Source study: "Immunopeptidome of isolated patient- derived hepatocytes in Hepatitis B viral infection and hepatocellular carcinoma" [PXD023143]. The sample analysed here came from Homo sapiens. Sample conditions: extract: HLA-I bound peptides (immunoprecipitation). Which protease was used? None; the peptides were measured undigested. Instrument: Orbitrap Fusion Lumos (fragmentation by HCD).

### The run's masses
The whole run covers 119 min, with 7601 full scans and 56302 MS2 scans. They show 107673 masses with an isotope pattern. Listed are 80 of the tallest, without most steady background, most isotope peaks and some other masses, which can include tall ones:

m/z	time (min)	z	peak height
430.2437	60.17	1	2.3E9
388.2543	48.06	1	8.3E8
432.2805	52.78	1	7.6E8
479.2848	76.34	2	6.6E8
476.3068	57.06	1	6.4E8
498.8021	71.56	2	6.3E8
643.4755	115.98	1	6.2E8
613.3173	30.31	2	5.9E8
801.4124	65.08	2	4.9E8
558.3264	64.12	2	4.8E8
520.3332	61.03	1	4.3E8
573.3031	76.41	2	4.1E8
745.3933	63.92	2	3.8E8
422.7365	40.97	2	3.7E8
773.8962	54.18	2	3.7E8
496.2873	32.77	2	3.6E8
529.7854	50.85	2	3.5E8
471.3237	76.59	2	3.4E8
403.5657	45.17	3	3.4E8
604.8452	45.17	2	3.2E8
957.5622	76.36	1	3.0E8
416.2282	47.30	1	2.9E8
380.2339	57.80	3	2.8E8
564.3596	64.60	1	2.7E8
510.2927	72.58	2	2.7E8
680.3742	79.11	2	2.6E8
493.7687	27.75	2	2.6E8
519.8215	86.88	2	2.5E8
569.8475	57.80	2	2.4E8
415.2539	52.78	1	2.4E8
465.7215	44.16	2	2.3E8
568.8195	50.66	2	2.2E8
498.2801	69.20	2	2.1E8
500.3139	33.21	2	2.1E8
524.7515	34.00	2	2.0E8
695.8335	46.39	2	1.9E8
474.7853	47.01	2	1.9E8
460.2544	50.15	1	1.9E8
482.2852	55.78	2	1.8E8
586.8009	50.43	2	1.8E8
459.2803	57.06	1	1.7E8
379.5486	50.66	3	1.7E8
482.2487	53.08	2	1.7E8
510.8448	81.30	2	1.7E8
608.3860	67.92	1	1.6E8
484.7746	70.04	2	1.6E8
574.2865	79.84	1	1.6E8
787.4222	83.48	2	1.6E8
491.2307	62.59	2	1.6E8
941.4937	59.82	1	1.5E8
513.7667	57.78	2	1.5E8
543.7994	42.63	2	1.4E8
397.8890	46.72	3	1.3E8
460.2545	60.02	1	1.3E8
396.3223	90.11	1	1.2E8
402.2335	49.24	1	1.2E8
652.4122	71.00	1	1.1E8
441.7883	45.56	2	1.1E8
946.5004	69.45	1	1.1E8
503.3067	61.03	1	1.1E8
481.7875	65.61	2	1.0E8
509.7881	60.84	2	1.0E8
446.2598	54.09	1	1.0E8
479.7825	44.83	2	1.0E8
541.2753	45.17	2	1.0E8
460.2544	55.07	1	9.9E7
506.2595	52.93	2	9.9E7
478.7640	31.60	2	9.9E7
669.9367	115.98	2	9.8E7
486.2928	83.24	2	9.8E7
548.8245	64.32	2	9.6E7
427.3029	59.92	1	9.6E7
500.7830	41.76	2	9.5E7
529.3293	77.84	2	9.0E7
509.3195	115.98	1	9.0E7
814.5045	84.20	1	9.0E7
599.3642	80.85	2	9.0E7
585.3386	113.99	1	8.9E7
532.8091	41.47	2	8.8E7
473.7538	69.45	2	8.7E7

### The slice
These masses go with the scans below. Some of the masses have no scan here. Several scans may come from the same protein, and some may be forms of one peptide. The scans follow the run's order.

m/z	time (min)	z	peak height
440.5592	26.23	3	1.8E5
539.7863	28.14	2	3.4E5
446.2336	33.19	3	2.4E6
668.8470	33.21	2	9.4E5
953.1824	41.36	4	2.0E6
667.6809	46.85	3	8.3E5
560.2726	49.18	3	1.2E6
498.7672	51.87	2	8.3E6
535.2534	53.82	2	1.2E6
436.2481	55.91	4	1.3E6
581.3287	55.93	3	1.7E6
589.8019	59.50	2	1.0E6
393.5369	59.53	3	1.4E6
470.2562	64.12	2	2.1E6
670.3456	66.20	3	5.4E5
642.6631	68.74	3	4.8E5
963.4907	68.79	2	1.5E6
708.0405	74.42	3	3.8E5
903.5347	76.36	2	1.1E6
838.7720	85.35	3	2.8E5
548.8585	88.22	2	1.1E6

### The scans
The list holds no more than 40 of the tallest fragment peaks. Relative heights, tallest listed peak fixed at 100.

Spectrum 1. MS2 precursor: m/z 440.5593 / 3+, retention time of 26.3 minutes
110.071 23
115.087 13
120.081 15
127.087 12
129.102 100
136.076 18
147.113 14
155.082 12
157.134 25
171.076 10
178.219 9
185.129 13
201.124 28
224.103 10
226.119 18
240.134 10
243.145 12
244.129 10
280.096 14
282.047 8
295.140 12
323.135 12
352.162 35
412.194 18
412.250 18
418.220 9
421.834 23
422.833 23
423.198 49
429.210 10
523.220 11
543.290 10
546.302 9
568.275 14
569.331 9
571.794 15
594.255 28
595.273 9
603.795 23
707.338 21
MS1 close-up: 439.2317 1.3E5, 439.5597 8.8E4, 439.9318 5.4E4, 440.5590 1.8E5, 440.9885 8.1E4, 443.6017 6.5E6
Match: IAADNKLADKNM[Oxidation]
Estimated confidence: 99%
Not ruled out: nothing close
Protein: Immunoglobulin G-binding protein A (spa, P38507, Staphylococcus aureus), a common contaminant
What each peak is:
110.071 23 ?
115.087 13 ?
120.081 15 ?
127.087 12 ?
129.102 100 ?
136.076 18 ?
147.113 14 ?
155.082 12 ?
157.134 25 a2
171.076 10 ?
178.219 9 ?
185.129 13 b2
201.124 28 ?
224.103 10 ?
226.119 18 ?
240.134 10 ?
243.145 12 ?
244.129 10 ?
280.096 14 y2
282.047 8 ?
295.140 12 ?
323.135 12 ?
352.162 35 ?
412.194 18 ?
412.250 18 ?
418.220 9 y7^2
421.834 23 ?
422.833 23 ?
423.198 49 ?
429.210 10 ADNK internal
523.220 11 y4
543.290 10 ?
546.302 9 ?
568.275 14 y10^2
569.331 9 ?
571.794 15 y11-CH4SO^2
594.255 28 y5
595.273 9 y11-NH3^2
603.795 23 y11^2
707.338 21 y6

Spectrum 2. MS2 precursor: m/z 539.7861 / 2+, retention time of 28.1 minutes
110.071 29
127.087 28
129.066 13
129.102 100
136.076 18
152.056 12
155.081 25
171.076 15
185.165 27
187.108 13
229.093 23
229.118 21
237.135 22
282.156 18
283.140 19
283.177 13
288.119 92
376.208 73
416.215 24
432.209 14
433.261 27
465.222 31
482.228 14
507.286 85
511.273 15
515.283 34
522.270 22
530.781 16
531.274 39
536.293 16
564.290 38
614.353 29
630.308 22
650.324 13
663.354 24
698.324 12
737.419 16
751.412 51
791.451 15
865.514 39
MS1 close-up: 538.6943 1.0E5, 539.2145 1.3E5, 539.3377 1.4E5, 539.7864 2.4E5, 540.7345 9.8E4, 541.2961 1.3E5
Match: GNGVHVVKPGD
Estimated confidence: 99%
Not ruled out: nothing close
Protein: Immunoglobulin G-binding protein A (spa, P38507, Staphylococcus aureus), a common contaminant
What each peak is:
110.071 29 Imm-H
127.087 28 PG-CO internal
129.066 13 ?
129.102 100 ?
136.076 18 ?
152.056 12 ?
155.081 25 PG internal
171.076 15 ?
185.165 27 ?
187.108 13 ?
229.093 23 b3
229.118 21 ?
237.135 22 VH internal
282.156 18 ?
283.140 19 ?
283.177 13 KPG internal
288.119 92 y3
376.208 73 y7^2
416.215 24 y4
432.209 14 ?
433.261 27 ?
465.222 31 b5
482.228 14 ?
507.286 85 ?
511.273 15 y10^2
515.283 34 y5
522.270 22 ?
530.781 16 precursor-H2O^2
531.274 39 precursor-NH3^2
536.293 16 a6
564.290 38 b6
614.353 29 y6
630.308 22 ?
650.324 13 ?
663.354 24 b7
698.324 12 ?
737.419 16 ?
751.412 51 y7
791.451 15 b8
865.514 39 ?

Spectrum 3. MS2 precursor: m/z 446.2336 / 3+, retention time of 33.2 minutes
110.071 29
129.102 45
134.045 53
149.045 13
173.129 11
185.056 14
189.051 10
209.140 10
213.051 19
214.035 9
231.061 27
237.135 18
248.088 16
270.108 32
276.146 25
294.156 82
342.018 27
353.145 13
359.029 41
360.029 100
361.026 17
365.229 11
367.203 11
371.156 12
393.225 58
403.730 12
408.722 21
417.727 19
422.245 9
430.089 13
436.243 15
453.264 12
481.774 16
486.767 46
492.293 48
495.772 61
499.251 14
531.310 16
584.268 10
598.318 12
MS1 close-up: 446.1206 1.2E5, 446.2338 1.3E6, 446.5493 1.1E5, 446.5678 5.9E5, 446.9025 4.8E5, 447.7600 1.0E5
Match: GVHVVKPGDTVND
Estimated confidence: 99%
Not ruled out: nothing close
Protein: Immunoglobulin G-binding protein A (spa, P38507, Staphylococcus aureus), a common contaminant
What each peak is:
110.071 29 Imm-H
129.102 45 a2
134.045 53 y1
149.045 13 ?
173.129 11 ?
185.056 14 ?
189.051 10 ?
209.140 10 VH-CO internal
213.051 19 ?
214.035 9 ?
231.061 27 y2-NH3
237.135 18 VH internal
248.088 16 y2
270.108 32 PGD internal
276.146 25 b3-H2O
294.156 82 b3
342.018 27 ?
353.145 13 ?
359.029 41 ?
360.029 100 ?
361.026 17 ?
365.229 11 a4
367.203 11 ?
371.156 12 PGDT internal
393.225 58 b4
403.730 12 ?
408.722 21 ?
417.727 19 ?
422.245 9 ?
430.089 13 ?
436.243 15 b9-H2O^2
453.264 12 ?
481.774 16 ?
486.767 46 b10-H2O^2
492.293 48 b5
495.772 61 b10^2
499.251 14 ?
531.310 16 ?
584.268 10 PGDTVN internal
598.318 12 ?

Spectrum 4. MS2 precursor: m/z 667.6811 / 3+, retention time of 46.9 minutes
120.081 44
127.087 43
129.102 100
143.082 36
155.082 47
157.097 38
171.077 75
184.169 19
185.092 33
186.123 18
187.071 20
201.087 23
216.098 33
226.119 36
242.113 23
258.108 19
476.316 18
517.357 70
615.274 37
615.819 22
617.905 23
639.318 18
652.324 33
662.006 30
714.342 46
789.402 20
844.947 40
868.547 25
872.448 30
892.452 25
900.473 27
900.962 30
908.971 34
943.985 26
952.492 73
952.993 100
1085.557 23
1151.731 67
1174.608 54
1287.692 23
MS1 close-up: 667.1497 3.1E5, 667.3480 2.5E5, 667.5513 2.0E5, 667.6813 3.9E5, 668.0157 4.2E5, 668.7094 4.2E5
Match: PSQSTNVLGEAKKLNESQA
Estimated confidence: 90%
Not ruled out: nothing close
Protein: Immunoglobulin G-binding protein A (spa, P38507, Staphylococcus aureus), a common contaminant
What each peak is:
120.081 44 ?
127.087 43 ?
129.102 100 ?
143.082 36 ?
155.082 47 ?
157.097 38 a2
171.077 75 ?
184.169 19 ?
185.092 33 b2
186.123 18 ?
187.071 20 ?
201.087 23 y2-NH3
216.098 33 ?
226.119 36 ?
242.113 23 ?
258.108 19 GEA internal
476.316 18 ?
517.357 70 ?
615.274 37 b6
615.819 22 ?
617.905 23 ?
639.318 18 ?
652.324 33 ?
662.006 30 precursor-NH3^3
714.342 46 b7
789.402 20 ?
844.947 40 y16^2
868.547 25 ?
872.448 30 ?
892.452 25 ?
900.473 27 y8-NH3
900.962 30 ?
908.971 34 y17^2
943.985 26 y18-NH3^2
952.492 73 y18^2
952.993 100 y18^2 M+1
1085.557 23 ?
1151.731 67 ?
1174.608 54 y11
1287.692 23 y12

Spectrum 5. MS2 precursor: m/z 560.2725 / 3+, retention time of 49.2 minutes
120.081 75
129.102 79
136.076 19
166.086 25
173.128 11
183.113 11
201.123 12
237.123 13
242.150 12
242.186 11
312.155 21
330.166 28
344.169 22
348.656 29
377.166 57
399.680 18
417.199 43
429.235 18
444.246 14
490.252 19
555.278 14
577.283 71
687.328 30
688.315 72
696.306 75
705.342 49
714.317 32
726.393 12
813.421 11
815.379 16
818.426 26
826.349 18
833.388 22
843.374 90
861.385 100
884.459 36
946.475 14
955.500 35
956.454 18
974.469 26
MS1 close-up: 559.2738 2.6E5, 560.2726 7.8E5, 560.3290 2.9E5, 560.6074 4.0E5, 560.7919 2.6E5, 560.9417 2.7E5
Match: EEQRNGFIQSLKDD
Estimated confidence: 90%
Not ruled out: nothing close
Protein: Immunoglobulin G-binding protein A (spa, P38507, Staphylococcus aureus), a common contaminant
What each peak is:
120.081 75 Imm-F
129.102 79 ?
136.076 19 ?
166.086 25 ?
173.128 11 SL-CO internal
183.113 11 SL-H2O internal
201.123 12 SL internal
237.123 13 ?
242.150 12 IQ internal
242.186 11 LK internal
312.155 21 ?
330.166 28 ?
344.169 22 y6-H2O^2
348.656 29 b6-H2O^2
377.166 57 y3
399.680 18 ?
417.199 43 ?
429.235 18 ?
444.246 14 SLKD internal
490.252 19 y4
555.278 14 ?
577.283 71 y5
687.328 30 y6-H2O
688.315 72 y6-NH3
696.306 75 b6-H2O
705.342 49 y6
714.317 32 b6
726.393 12 ?
813.421 11 ?
815.379 16 ?
818.426 26 y7
826.349 18 ?
833.388 22 a7
843.374 90 b7-H2O
861.385 100 b7
884.459 36 ?
946.475 14 a8
955.500 35 ?
956.454 18 b8-H2O
974.469 26 b8

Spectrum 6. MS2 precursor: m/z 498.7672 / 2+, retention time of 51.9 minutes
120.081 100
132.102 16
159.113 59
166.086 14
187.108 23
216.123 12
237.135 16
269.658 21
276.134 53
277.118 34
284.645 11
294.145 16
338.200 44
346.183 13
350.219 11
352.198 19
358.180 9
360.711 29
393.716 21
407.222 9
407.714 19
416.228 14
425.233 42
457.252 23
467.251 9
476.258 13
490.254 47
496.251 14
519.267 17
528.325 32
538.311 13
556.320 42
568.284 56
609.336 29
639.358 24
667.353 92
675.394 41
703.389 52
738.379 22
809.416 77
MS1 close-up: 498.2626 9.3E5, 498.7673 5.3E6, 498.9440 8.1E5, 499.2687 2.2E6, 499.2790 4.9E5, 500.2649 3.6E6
Match: TRVAQFQF
Estimated confidence: 35%
Not ruled out: another sequence or form [65%]
What each peak is:
120.081 100 Imm-F
132.102 16 ?
159.113 59 ?
166.086 14 y1
187.108 23 ?
216.123 12 ?
237.135 16 ?
269.658 21 b5-H2O^2
276.134 53 y2-H2O
277.118 34 y2-NH3
284.645 11 ?
294.145 16 y2
338.200 44 ?
346.183 13 ?
350.219 11 ?
352.198 19 b6^2
358.180 9 ?
360.711 29 ?
393.716 21 ?
407.222 9 b7-H2O^2
407.714 19 b7-NH3^2
416.228 14 b7^2
425.233 42 ?
457.252 23 ?
467.251 9 ?
476.258 13 ?
490.254 47 precursor-NH3^2
496.251 14 ?
519.267 17 ?
528.325 32 a5
538.311 13 b5-H2O
556.320 42 b5
568.284 56 ?
609.336 29 ?
639.358 24 ?
667.353 92 ?
675.394 41 a6
703.389 52 b6
738.379 22 ?
809.416 77 ?

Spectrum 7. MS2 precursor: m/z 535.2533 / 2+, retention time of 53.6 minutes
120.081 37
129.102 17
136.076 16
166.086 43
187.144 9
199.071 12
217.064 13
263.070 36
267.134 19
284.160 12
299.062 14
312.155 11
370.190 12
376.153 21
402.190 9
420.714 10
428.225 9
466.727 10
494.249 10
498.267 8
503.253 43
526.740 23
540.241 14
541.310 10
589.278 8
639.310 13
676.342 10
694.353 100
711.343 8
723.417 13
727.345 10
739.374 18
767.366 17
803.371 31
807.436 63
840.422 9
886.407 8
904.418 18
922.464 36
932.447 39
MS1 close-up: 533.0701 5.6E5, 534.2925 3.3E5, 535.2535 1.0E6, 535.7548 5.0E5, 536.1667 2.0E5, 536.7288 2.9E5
Match: M[Oxidation]DLGRVDTF
Estimated confidence: 99%
Not ruled out: nothing close
Protein: ABC-type organic anion transporter ABCA8 (ABCA8, O94911)
What each peak is:
120.081 37 Imm-F
129.102 17 ?
136.076 16 ?
166.086 43 y1
187.144 9 ?
199.071 12 b2-CH4SO
217.064 13 ?
263.070 36 b2
267.134 19 y2
284.160 12 ?
299.062 14 ?
312.155 11 b3-CH4SO
370.190 12 ?
376.153 21 b3
402.190 9 b7^2
420.714 10 ?
428.225 9 GRVD internal
466.727 10 ?
494.249 10 ?
498.267 8 ?
503.253 43 precursor-CH4SO^2
526.740 23 precursor-NH3^2
540.241 14 ?
541.310 10 ?
589.278 8 b5
639.310 13 ?
676.342 10 y6-H2O
694.353 100 y6
711.343 8 ?
723.417 13 ?
727.345 10 ?
739.374 18 b7-CH4SO
767.366 17 ?
803.371 31 b7
807.436 63 y7
840.422 9 b8-CH4SO
886.407 8 b8-H2O
904.418 18 b8
922.464 36 y8
932.447 39 ?

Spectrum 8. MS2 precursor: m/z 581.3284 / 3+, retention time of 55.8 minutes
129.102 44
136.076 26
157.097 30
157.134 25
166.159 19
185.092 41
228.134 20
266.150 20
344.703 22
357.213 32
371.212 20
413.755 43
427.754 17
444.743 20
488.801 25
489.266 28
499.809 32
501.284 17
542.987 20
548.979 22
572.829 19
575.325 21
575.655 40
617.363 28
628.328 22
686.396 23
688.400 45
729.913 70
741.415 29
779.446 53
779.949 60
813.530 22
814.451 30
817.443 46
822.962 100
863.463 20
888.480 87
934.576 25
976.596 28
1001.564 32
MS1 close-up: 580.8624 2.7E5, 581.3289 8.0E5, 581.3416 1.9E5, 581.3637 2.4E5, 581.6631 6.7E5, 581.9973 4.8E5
Match: PSVSKEILAEAKKLND
Estimated confidence: 99%
Not ruled out: nothing close
Protein: Immunoglobulin G-binding protein A (spa, P38507, Staphylococcus aureus), a common contaminant
What each peak is:
129.102 44 ?
136.076 26 ?
157.097 30 a2
157.134 25 ?
166.159 19 ?
185.092 41 b2
228.134 20 LN internal
266.150 20 b3-H2O
344.703 22 y6^2
357.213 32 ?
371.212 20 b7^2
413.755 43 ?
427.754 17 b8^2
444.743 20 y8^2
488.801 25 ?
489.266 28 y4
499.809 32 ?
501.284 17 y9^2
542.987 20 ?
548.979 22 y15^3
572.829 19 ?
575.325 21 precursor-H2O^3
575.655 40 precursor-NH3^3
617.363 28 y5
628.328 22 b6
686.396 23 y12^2
688.400 45 y6
729.913 70 y13^2
741.415 29 b7
779.446 53 y14^2
779.949 60 y14^2 M+1
813.530 22 ?
814.451 30 y15-NH3^2
817.443 46 y7
822.962 100 y15^2
863.463 20 ?
888.480 87 y8
934.576 25 ?
976.596 28 ?
1001.564 32 y9

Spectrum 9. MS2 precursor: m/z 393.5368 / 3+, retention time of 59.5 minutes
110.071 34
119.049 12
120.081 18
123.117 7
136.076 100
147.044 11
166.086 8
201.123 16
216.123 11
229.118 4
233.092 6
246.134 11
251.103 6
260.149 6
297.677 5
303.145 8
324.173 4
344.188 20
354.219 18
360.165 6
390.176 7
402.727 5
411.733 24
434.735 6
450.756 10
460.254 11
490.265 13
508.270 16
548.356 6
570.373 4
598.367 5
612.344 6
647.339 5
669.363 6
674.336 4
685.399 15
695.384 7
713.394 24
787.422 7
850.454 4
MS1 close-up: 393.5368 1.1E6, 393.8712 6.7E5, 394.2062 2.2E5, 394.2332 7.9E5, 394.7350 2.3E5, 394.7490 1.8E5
Match: YDLLRNTHF
Estimated confidence: 99%
Not ruled out: nothing close
Protein: Dual specificity tyrosine-phosphorylation-regulated kinase 1B (DYRK1B, Q9Y463)
What each peak is:
110.071 34 Imm-H
119.049 12 ?
120.081 18 Imm-F
123.117 7 ?
136.076 100 Imm-Y
147.044 11 ?
166.086 8 y1
201.123 16 DL-CO internal
216.123 11 ?
229.118 4 DL internal
233.092 6 ?
246.134 11 ?
251.103 6 a2
260.149 6 ?
297.677 5 ?
303.145 8 y2
324.173 4 ?
344.188 20 ?
354.219 18 ?
360.165 6 ?
390.176 7 ?
402.727 5 ?
411.733 24 ?
434.735 6 ?
450.756 10 y7^2
460.254 11 ?
490.265 13 ?
508.270 16 y8^2
548.356 6 ?
570.373 4 ?
598.367 5 ?
612.344 6 ?
647.339 5 ?
669.363 6 ?
674.336 4 y5
685.399 15 ?
695.384 7 ?
713.394 24 ?
787.422 7 y6
850.454 4 ?

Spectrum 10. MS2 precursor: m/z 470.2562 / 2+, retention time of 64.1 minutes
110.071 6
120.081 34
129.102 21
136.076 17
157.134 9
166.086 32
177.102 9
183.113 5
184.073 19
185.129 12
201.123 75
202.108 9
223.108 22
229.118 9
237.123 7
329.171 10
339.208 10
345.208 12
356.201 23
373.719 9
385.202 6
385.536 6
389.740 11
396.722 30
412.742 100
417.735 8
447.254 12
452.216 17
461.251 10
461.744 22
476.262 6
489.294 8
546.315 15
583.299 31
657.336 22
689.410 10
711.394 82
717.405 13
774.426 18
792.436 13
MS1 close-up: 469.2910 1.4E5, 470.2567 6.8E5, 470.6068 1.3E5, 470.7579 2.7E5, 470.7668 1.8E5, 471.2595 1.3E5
Match: DLKRGFGF
Estimated confidence: 99%
Not ruled out: nothing close
Protein: Serine/arginine-rich splicing factor 5 (SRSF5, Q13243)
What each peak is:
110.071 6 ?
120.081 34 Imm-F
129.102 21 ?
136.076 17 ?
157.134 9 ?
166.086 32 y1
177.102 9 ?
183.113 5 ?
184.073 19 ?
185.129 12 ?
201.123 75 a2
202.108 9 ?
223.108 22 y2
229.118 9 b2
237.123 7 ?
329.171 10 ?
339.208 10 ?
345.208 12 ?
356.201 23 y6^2
373.719 9 ?
385.202 6 ?
385.536 6 ?
389.740 11 ?
396.722 30 ?
412.742 100 y7^2
417.735 8 ?
447.254 12 ?
452.216 17 ?
461.251 10 precursor-H2O^2
461.744 22 precursor-NH3^2
476.262 6 ?
489.294 8 KRGF internal
546.315 15 ?
583.299 31 y5
657.336 22 ?
689.410 10 a6
711.394 82 y6
717.405 13 b6
774.426 18 b7
792.436 13 ?

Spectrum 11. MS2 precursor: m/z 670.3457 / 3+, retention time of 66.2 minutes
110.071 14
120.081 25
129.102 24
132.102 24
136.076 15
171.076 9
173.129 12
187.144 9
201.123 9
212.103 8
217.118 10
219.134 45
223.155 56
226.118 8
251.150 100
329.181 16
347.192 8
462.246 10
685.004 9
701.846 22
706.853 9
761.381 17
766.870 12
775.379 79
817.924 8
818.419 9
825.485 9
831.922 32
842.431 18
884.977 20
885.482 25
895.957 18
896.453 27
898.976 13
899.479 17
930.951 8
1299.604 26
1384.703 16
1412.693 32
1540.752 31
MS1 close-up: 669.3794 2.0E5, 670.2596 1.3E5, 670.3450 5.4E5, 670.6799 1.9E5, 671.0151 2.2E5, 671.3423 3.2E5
Match: HLPNLNEEQRNGFIQSL
Estimated confidence: 99%
Not ruled out: nothing close
Protein: Immunoglobulin G-binding protein A (spa, P38507, Staphylococcus aureus), a common contaminant
What each peak is:
110.071 14 Imm-H
120.081 25 Imm-F
129.102 24 ?
132.102 24 y1
136.076 15 ?
171.076 9 ?
173.129 12 ?
187.144 9 ?
201.123 9 y2-H2O
212.103 8 PN internal
217.118 10 ?
219.134 45 y2
223.155 56 a2
226.118 8 ?
251.150 100 b2
329.181 16 y3-H2O
347.192 8 y3
462.246 10 b4
685.004 9 ?
701.846 22 b12^2
706.853 9 ?
761.381 17 y7-NH3
766.870 12 b13-NH3^2
775.379 79 b13^2
817.924 8 ?
818.419 9 b7
825.485 9 ?
831.922 32 b14^2
842.431 18 ?
884.977 20 ?
885.482 25 ?
895.957 18 b15^2
896.453 27 b15^2 M+1
898.976 13 ?
899.479 17 ?
930.951 8 b16-NH3^2
1299.604 26 ?
1384.703 16 ?
1412.693 32 ?
1540.752 31 ?

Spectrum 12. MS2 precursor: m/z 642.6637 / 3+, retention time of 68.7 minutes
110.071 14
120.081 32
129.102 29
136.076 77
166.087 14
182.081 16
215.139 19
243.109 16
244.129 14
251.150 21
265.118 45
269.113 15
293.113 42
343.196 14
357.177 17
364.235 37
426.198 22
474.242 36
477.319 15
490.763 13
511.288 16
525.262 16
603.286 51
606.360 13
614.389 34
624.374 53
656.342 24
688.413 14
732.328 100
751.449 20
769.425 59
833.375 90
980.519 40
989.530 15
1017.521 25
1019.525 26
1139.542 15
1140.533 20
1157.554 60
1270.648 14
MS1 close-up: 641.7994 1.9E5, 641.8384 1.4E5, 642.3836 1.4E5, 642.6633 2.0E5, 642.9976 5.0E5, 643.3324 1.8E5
Match: YEILHLPNLTEEQRNG
Estimated confidence: 99%
Not ruled out: nothing close
Protein: Immunoglobulin G-binding protein A (spa, P38507, Staphylococcus aureus), a common contaminant
What each peak is:
110.071 14 Imm-H
120.081 32 ?
129.102 29 ?
136.076 77 Imm-Y
166.087 14 ?
182.081 16 ?
215.139 19 LT internal
243.109 16 ?
244.129 14 ?
251.150 21 LH internal
265.118 45 a2
269.113 15 ?
293.113 42 b2
343.196 14 ?
357.177 17 ?
364.235 37 ILH internal
426.198 22 ?
474.242 36 y4
477.319 15 ILHL internal
490.763 13 b8^2
511.288 16 ?
525.262 16 ?
603.286 51 y5
606.360 13 ?
614.389 34 ?
624.374 53 ?
656.342 24 b5
688.413 14 ?
732.328 100 y6
751.449 20 ?
769.425 59 b6
833.375 90 y7
980.519 40 b8
989.530 15 ?
1017.521 25 ?
1019.525 26 ?
1139.542 15 y10-H2O
1140.533 20 y10-NH3
1157.554 60 y10
1270.648 14 y11

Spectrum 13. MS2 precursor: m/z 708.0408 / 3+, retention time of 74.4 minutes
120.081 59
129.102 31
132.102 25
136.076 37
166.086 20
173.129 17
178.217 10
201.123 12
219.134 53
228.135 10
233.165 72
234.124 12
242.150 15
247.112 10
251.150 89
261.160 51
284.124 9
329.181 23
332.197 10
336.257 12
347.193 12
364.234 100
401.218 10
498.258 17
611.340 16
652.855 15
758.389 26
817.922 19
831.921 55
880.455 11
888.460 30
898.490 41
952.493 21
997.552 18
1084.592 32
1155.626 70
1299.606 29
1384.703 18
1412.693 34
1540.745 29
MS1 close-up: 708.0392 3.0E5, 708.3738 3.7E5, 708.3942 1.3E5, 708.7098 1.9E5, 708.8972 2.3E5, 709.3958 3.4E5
Against scan 11, this peptide measures about 113.09 Da heavier. The peaks in common include scan 11's y1, y2 and y3. Shifted by that mass, divided by the ion's charge: that scan's b2 to 364.23 (b3 here), b12^2 to 758.39 (b13^2 here), b13^2 to 831.92 (b14^2 here), b14^2 to 888.46 (b15^2 here), b15^2 to 952.49 (b16^2 here).
Match: LHLPNLNEEQRNGFIQSL
Estimated confidence: 90%
Not ruled out: nothing close
Protein: Immunoglobulin G-binding protein A (spa, P38507, Staphylococcus aureus), a common contaminant
What each peak is:
120.081 59 Imm-F
129.102 31 ?
132.102 25 y1
136.076 37 ?
166.086 20 ?
173.129 17 ?
178.217 10 ?
201.123 12 y2-H2O
219.134 53 y2
228.135 10 NL internal
233.165 72 FI-CO internal
234.124 12 ?
242.150 15 IQ internal
247.112 10 ?
251.150 89 b2
261.160 51 FI internal
284.124 9 ?
329.181 23 y3-H2O
332.197 10 ?
336.257 12 ?
347.193 12 y3
364.234 100 b3
401.218 10 ?
498.258 17 ?
611.340 16 ?
652.855 15 ?
758.389 26 b13^2
817.922 19 ?
831.921 55 b14^2
880.455 11 ?
888.460 30 b15^2
898.490 41 ?
952.493 21 b16^2
997.552 18 ?
1084.592 32 ?
1155.626 70 ?
1299.606 29 ?
1384.703 18 ?
1412.693 34 ?
1540.745 29 ?

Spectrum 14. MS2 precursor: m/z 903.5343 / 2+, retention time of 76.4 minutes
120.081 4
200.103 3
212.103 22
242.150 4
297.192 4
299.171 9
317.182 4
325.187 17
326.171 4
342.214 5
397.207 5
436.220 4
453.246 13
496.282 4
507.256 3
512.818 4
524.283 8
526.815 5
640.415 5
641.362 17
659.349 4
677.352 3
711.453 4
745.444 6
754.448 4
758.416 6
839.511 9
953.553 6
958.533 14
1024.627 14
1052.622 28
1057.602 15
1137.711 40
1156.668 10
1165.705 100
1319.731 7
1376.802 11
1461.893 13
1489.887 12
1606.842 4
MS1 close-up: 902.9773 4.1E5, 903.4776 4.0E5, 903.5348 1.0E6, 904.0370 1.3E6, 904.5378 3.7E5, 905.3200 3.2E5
Match: LGRVTIAQGGVLPNIQAV
Estimated confidence: 90%
Not ruled out: nothing close
Protein: Histone H2A type 1-C (H2AC6, Q93077) (or a close relative)
What each peak is:
120.081 4 ?
200.103 3 AQ internal
212.103 22 PN internal
242.150 4 IQ internal
297.192 4 ?
299.171 9 y3-H2O
317.182 4 y3
325.187 17 LPN internal
326.171 4 ?
342.214 5 ?
397.207 5 ?
436.220 4 ?
453.246 13 PNIQ internal
496.282 4 ?
507.256 3 ?
512.818 4 ?
524.283 8 PNIQA internal
526.815 5 b11^2
640.415 5 b6
641.362 17 y6
659.349 4 ?
677.352 3 ?
711.453 4 b7
745.444 6 b15^2
754.448 4 y7
758.416 6 ?
839.511 9 b8
953.553 6 b10
958.533 14 ?
1024.627 14 a11
1052.622 28 b11
1057.602 15 ?
1137.711 40 a12
1156.668 10 ?
1165.705 100 b12
1319.731 7 ?
1376.802 11 b14
1461.893 13 a15
1489.887 12 b15
1606.842 4 ?
Probable co-eluting peptide: TPGTEYVVSIVALNGRE, 2+, precursor 902.98. Ions: 659.35 = y6 | 758.42 = y7 | 958.53 = y9 | 1057.60 = y10 | 1156.67 = y11 | 1319.73 = y12 | 1606.84 = y15

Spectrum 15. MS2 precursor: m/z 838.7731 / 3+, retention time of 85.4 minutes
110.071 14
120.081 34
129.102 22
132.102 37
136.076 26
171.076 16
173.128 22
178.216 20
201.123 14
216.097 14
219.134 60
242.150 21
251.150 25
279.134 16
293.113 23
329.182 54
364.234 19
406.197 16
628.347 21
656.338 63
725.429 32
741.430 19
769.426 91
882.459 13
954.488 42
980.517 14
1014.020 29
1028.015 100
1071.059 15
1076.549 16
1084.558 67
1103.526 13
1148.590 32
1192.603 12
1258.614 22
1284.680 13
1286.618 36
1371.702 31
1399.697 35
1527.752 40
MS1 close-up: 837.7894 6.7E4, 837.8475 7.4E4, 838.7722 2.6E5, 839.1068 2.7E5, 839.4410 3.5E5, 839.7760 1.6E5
Relative to scan 12, this peptide measures about 588.33 Da heavier. Shared peaks include that scan's b2, b5, b6 and b8.
Match: YEILHLPNLTEEQRNGFIQSL
Estimated confidence: 99%
Not ruled out: nothing close
Protein: Immunoglobulin G-binding protein A (spa, P38507, Staphylococcus aureus), a common contaminant
What each peak is:
110.071 14 Imm-H
120.081 34 Imm-F
129.102 22 ?
132.102 37 y1
136.076 26 Imm-Y
171.076 16 ?
173.128 22 ?
178.216 20 ?
201.123 14 y2-H2O
216.097 14 QS internal
219.134 60 y2
242.150 21 IQ internal
251.150 25 LH internal
279.134 16 ?
293.113 23 b2
329.182 54 y3-H2O
364.234 19 ILH internal
406.197 16 b3
628.347 21 a5
656.338 63 b5
725.429 32 ?
741.430 19 a6
769.426 91 b6
882.459 13 ?
954.488 42 b16^2
980.517 14 b8
1014.020 29 ?
1028.015 100 b17^2
1071.059 15 ?
1076.549 16 ?
1084.558 67 b18^2
1103.526 13 ?
1148.590 32 b19^2
1192.603 12 ?
1258.614 22 ?
1284.680 13 ?
1286.618 36 ?
1371.702 31 ?
1399.697 35 ?
1527.752 40 ?

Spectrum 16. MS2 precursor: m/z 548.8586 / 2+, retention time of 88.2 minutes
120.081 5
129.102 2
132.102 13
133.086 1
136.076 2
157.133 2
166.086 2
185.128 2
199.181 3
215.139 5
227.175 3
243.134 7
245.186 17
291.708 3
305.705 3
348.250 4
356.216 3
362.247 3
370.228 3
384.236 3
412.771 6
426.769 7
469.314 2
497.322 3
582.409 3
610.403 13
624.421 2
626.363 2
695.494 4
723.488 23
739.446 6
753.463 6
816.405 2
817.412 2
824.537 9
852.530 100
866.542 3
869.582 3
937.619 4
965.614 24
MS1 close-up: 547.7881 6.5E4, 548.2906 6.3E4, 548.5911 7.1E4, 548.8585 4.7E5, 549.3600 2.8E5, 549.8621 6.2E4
Match: VQRILLELL
Estimated confidence: 99%
Not ruled out: nothing close
Protein: 26S proteasome regulatory subunit 6B (PSMC4, P43686)
What each peak is:
120.081 5 ?
129.102 2 ?
132.102 13 y1
133.086 1 ?
136.076 2 ?
157.133 2 ?
166.086 2 ?
185.128 2 ?
199.181 3 ?
215.139 5 LE-CO internal
227.175 3 y2-H2O
243.134 7 LE internal
245.186 17 y2
291.708 3 ?
305.705 3 b5^2
348.250 4 ?
356.216 3 y3-H2O
362.247 3 b6^2
370.228 3 ?
384.236 3 b3
412.771 6 ?
426.769 7 b7^2
469.314 2 ?
497.322 3 b4
582.409 3 a5
610.403 13 b5
624.421 2 ?
626.363 2 ?
695.494 4 a6
723.488 23 b6
739.446 6 ?
753.463 6 ?
816.405 2 ?
817.412 2 ?
824.537 9 a7
852.530 100 b7
866.542 3 ?
869.582 3 y7
937.619 4 a8
965.614 24 b8

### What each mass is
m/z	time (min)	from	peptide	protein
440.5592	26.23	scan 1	IAADNKLADKNM[Oxidation]	spa of Staphylococcus aureus, a contaminant
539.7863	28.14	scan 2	GNGVHVVKPGD	spa of Staphylococcus aureus, a contaminant
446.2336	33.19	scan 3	GVHVVKPGDTVND	spa of Staphylococcus aureus, a contaminant
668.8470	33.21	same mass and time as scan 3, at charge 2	GVHVVKPGDTVND	spa of Staphylococcus aureus, a contaminant
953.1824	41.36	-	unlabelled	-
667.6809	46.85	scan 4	PSQSTNVLGEAKKLNESQA	spa of Staphylococcus aureus, a contaminant
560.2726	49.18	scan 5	EEQRNGFIQSLKDD	spa of Staphylococcus aureus, a contaminant
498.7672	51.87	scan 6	TRVAQFQF (only a guess)	-
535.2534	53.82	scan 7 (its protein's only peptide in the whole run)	M[Oxidation]DLGRVDTF	ABCA8 (rests on one peptide)
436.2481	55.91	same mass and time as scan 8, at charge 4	PSVSKEILAEAKKLND	spa of Staphylococcus aureus, a contaminant
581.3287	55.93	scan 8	PSVSKEILAEAKKLND	spa of Staphylococcus aureus, a contaminant
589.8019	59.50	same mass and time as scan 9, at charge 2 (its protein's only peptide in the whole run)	YDLLRNTHF	DYRK1B (rests on one peptide)
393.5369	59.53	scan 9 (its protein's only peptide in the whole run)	YDLLRNTHF	DYRK1B (rests on one peptide)
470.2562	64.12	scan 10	DLKRGFGF	SRSF5
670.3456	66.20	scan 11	HLPNLNEEQRNGFIQSL	spa of Staphylococcus aureus, a contaminant
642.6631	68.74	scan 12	YEILHLPNLTEEQRNG	spa of Staphylococcus aureus, a contaminant
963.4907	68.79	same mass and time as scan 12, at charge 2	YEILHLPNLTEEQRNG	spa of Staphylococcus aureus, a contaminant
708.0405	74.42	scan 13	LHLPNLNEEQRNGFIQSL	spa of Staphylococcus aureus, a contaminant
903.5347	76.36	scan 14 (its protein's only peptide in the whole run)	LGRVTIAQGGVLPNIQAV	H2AC6 (or a close relative) (rests on one peptide)
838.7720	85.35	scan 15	YEILHLPNLTEEQRNGFIQSL	spa of Staphylococcus aureus, a contaminant
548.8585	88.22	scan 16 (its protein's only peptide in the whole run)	VQRILLELL	PSMC4 (rests on one peptide)

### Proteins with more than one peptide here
- Scans 1, 2, 3, 4, 5, 8, 11, 12, 13 and 15: 10 peptides of Immunoglobulin G-binding protein A (spa, P38507, Staphylococcus aureus), a common contaminant. These scans cover residues 119-151, 228-245, 283-303, 307-322, 411-425 and 437-448 of its 508 residues.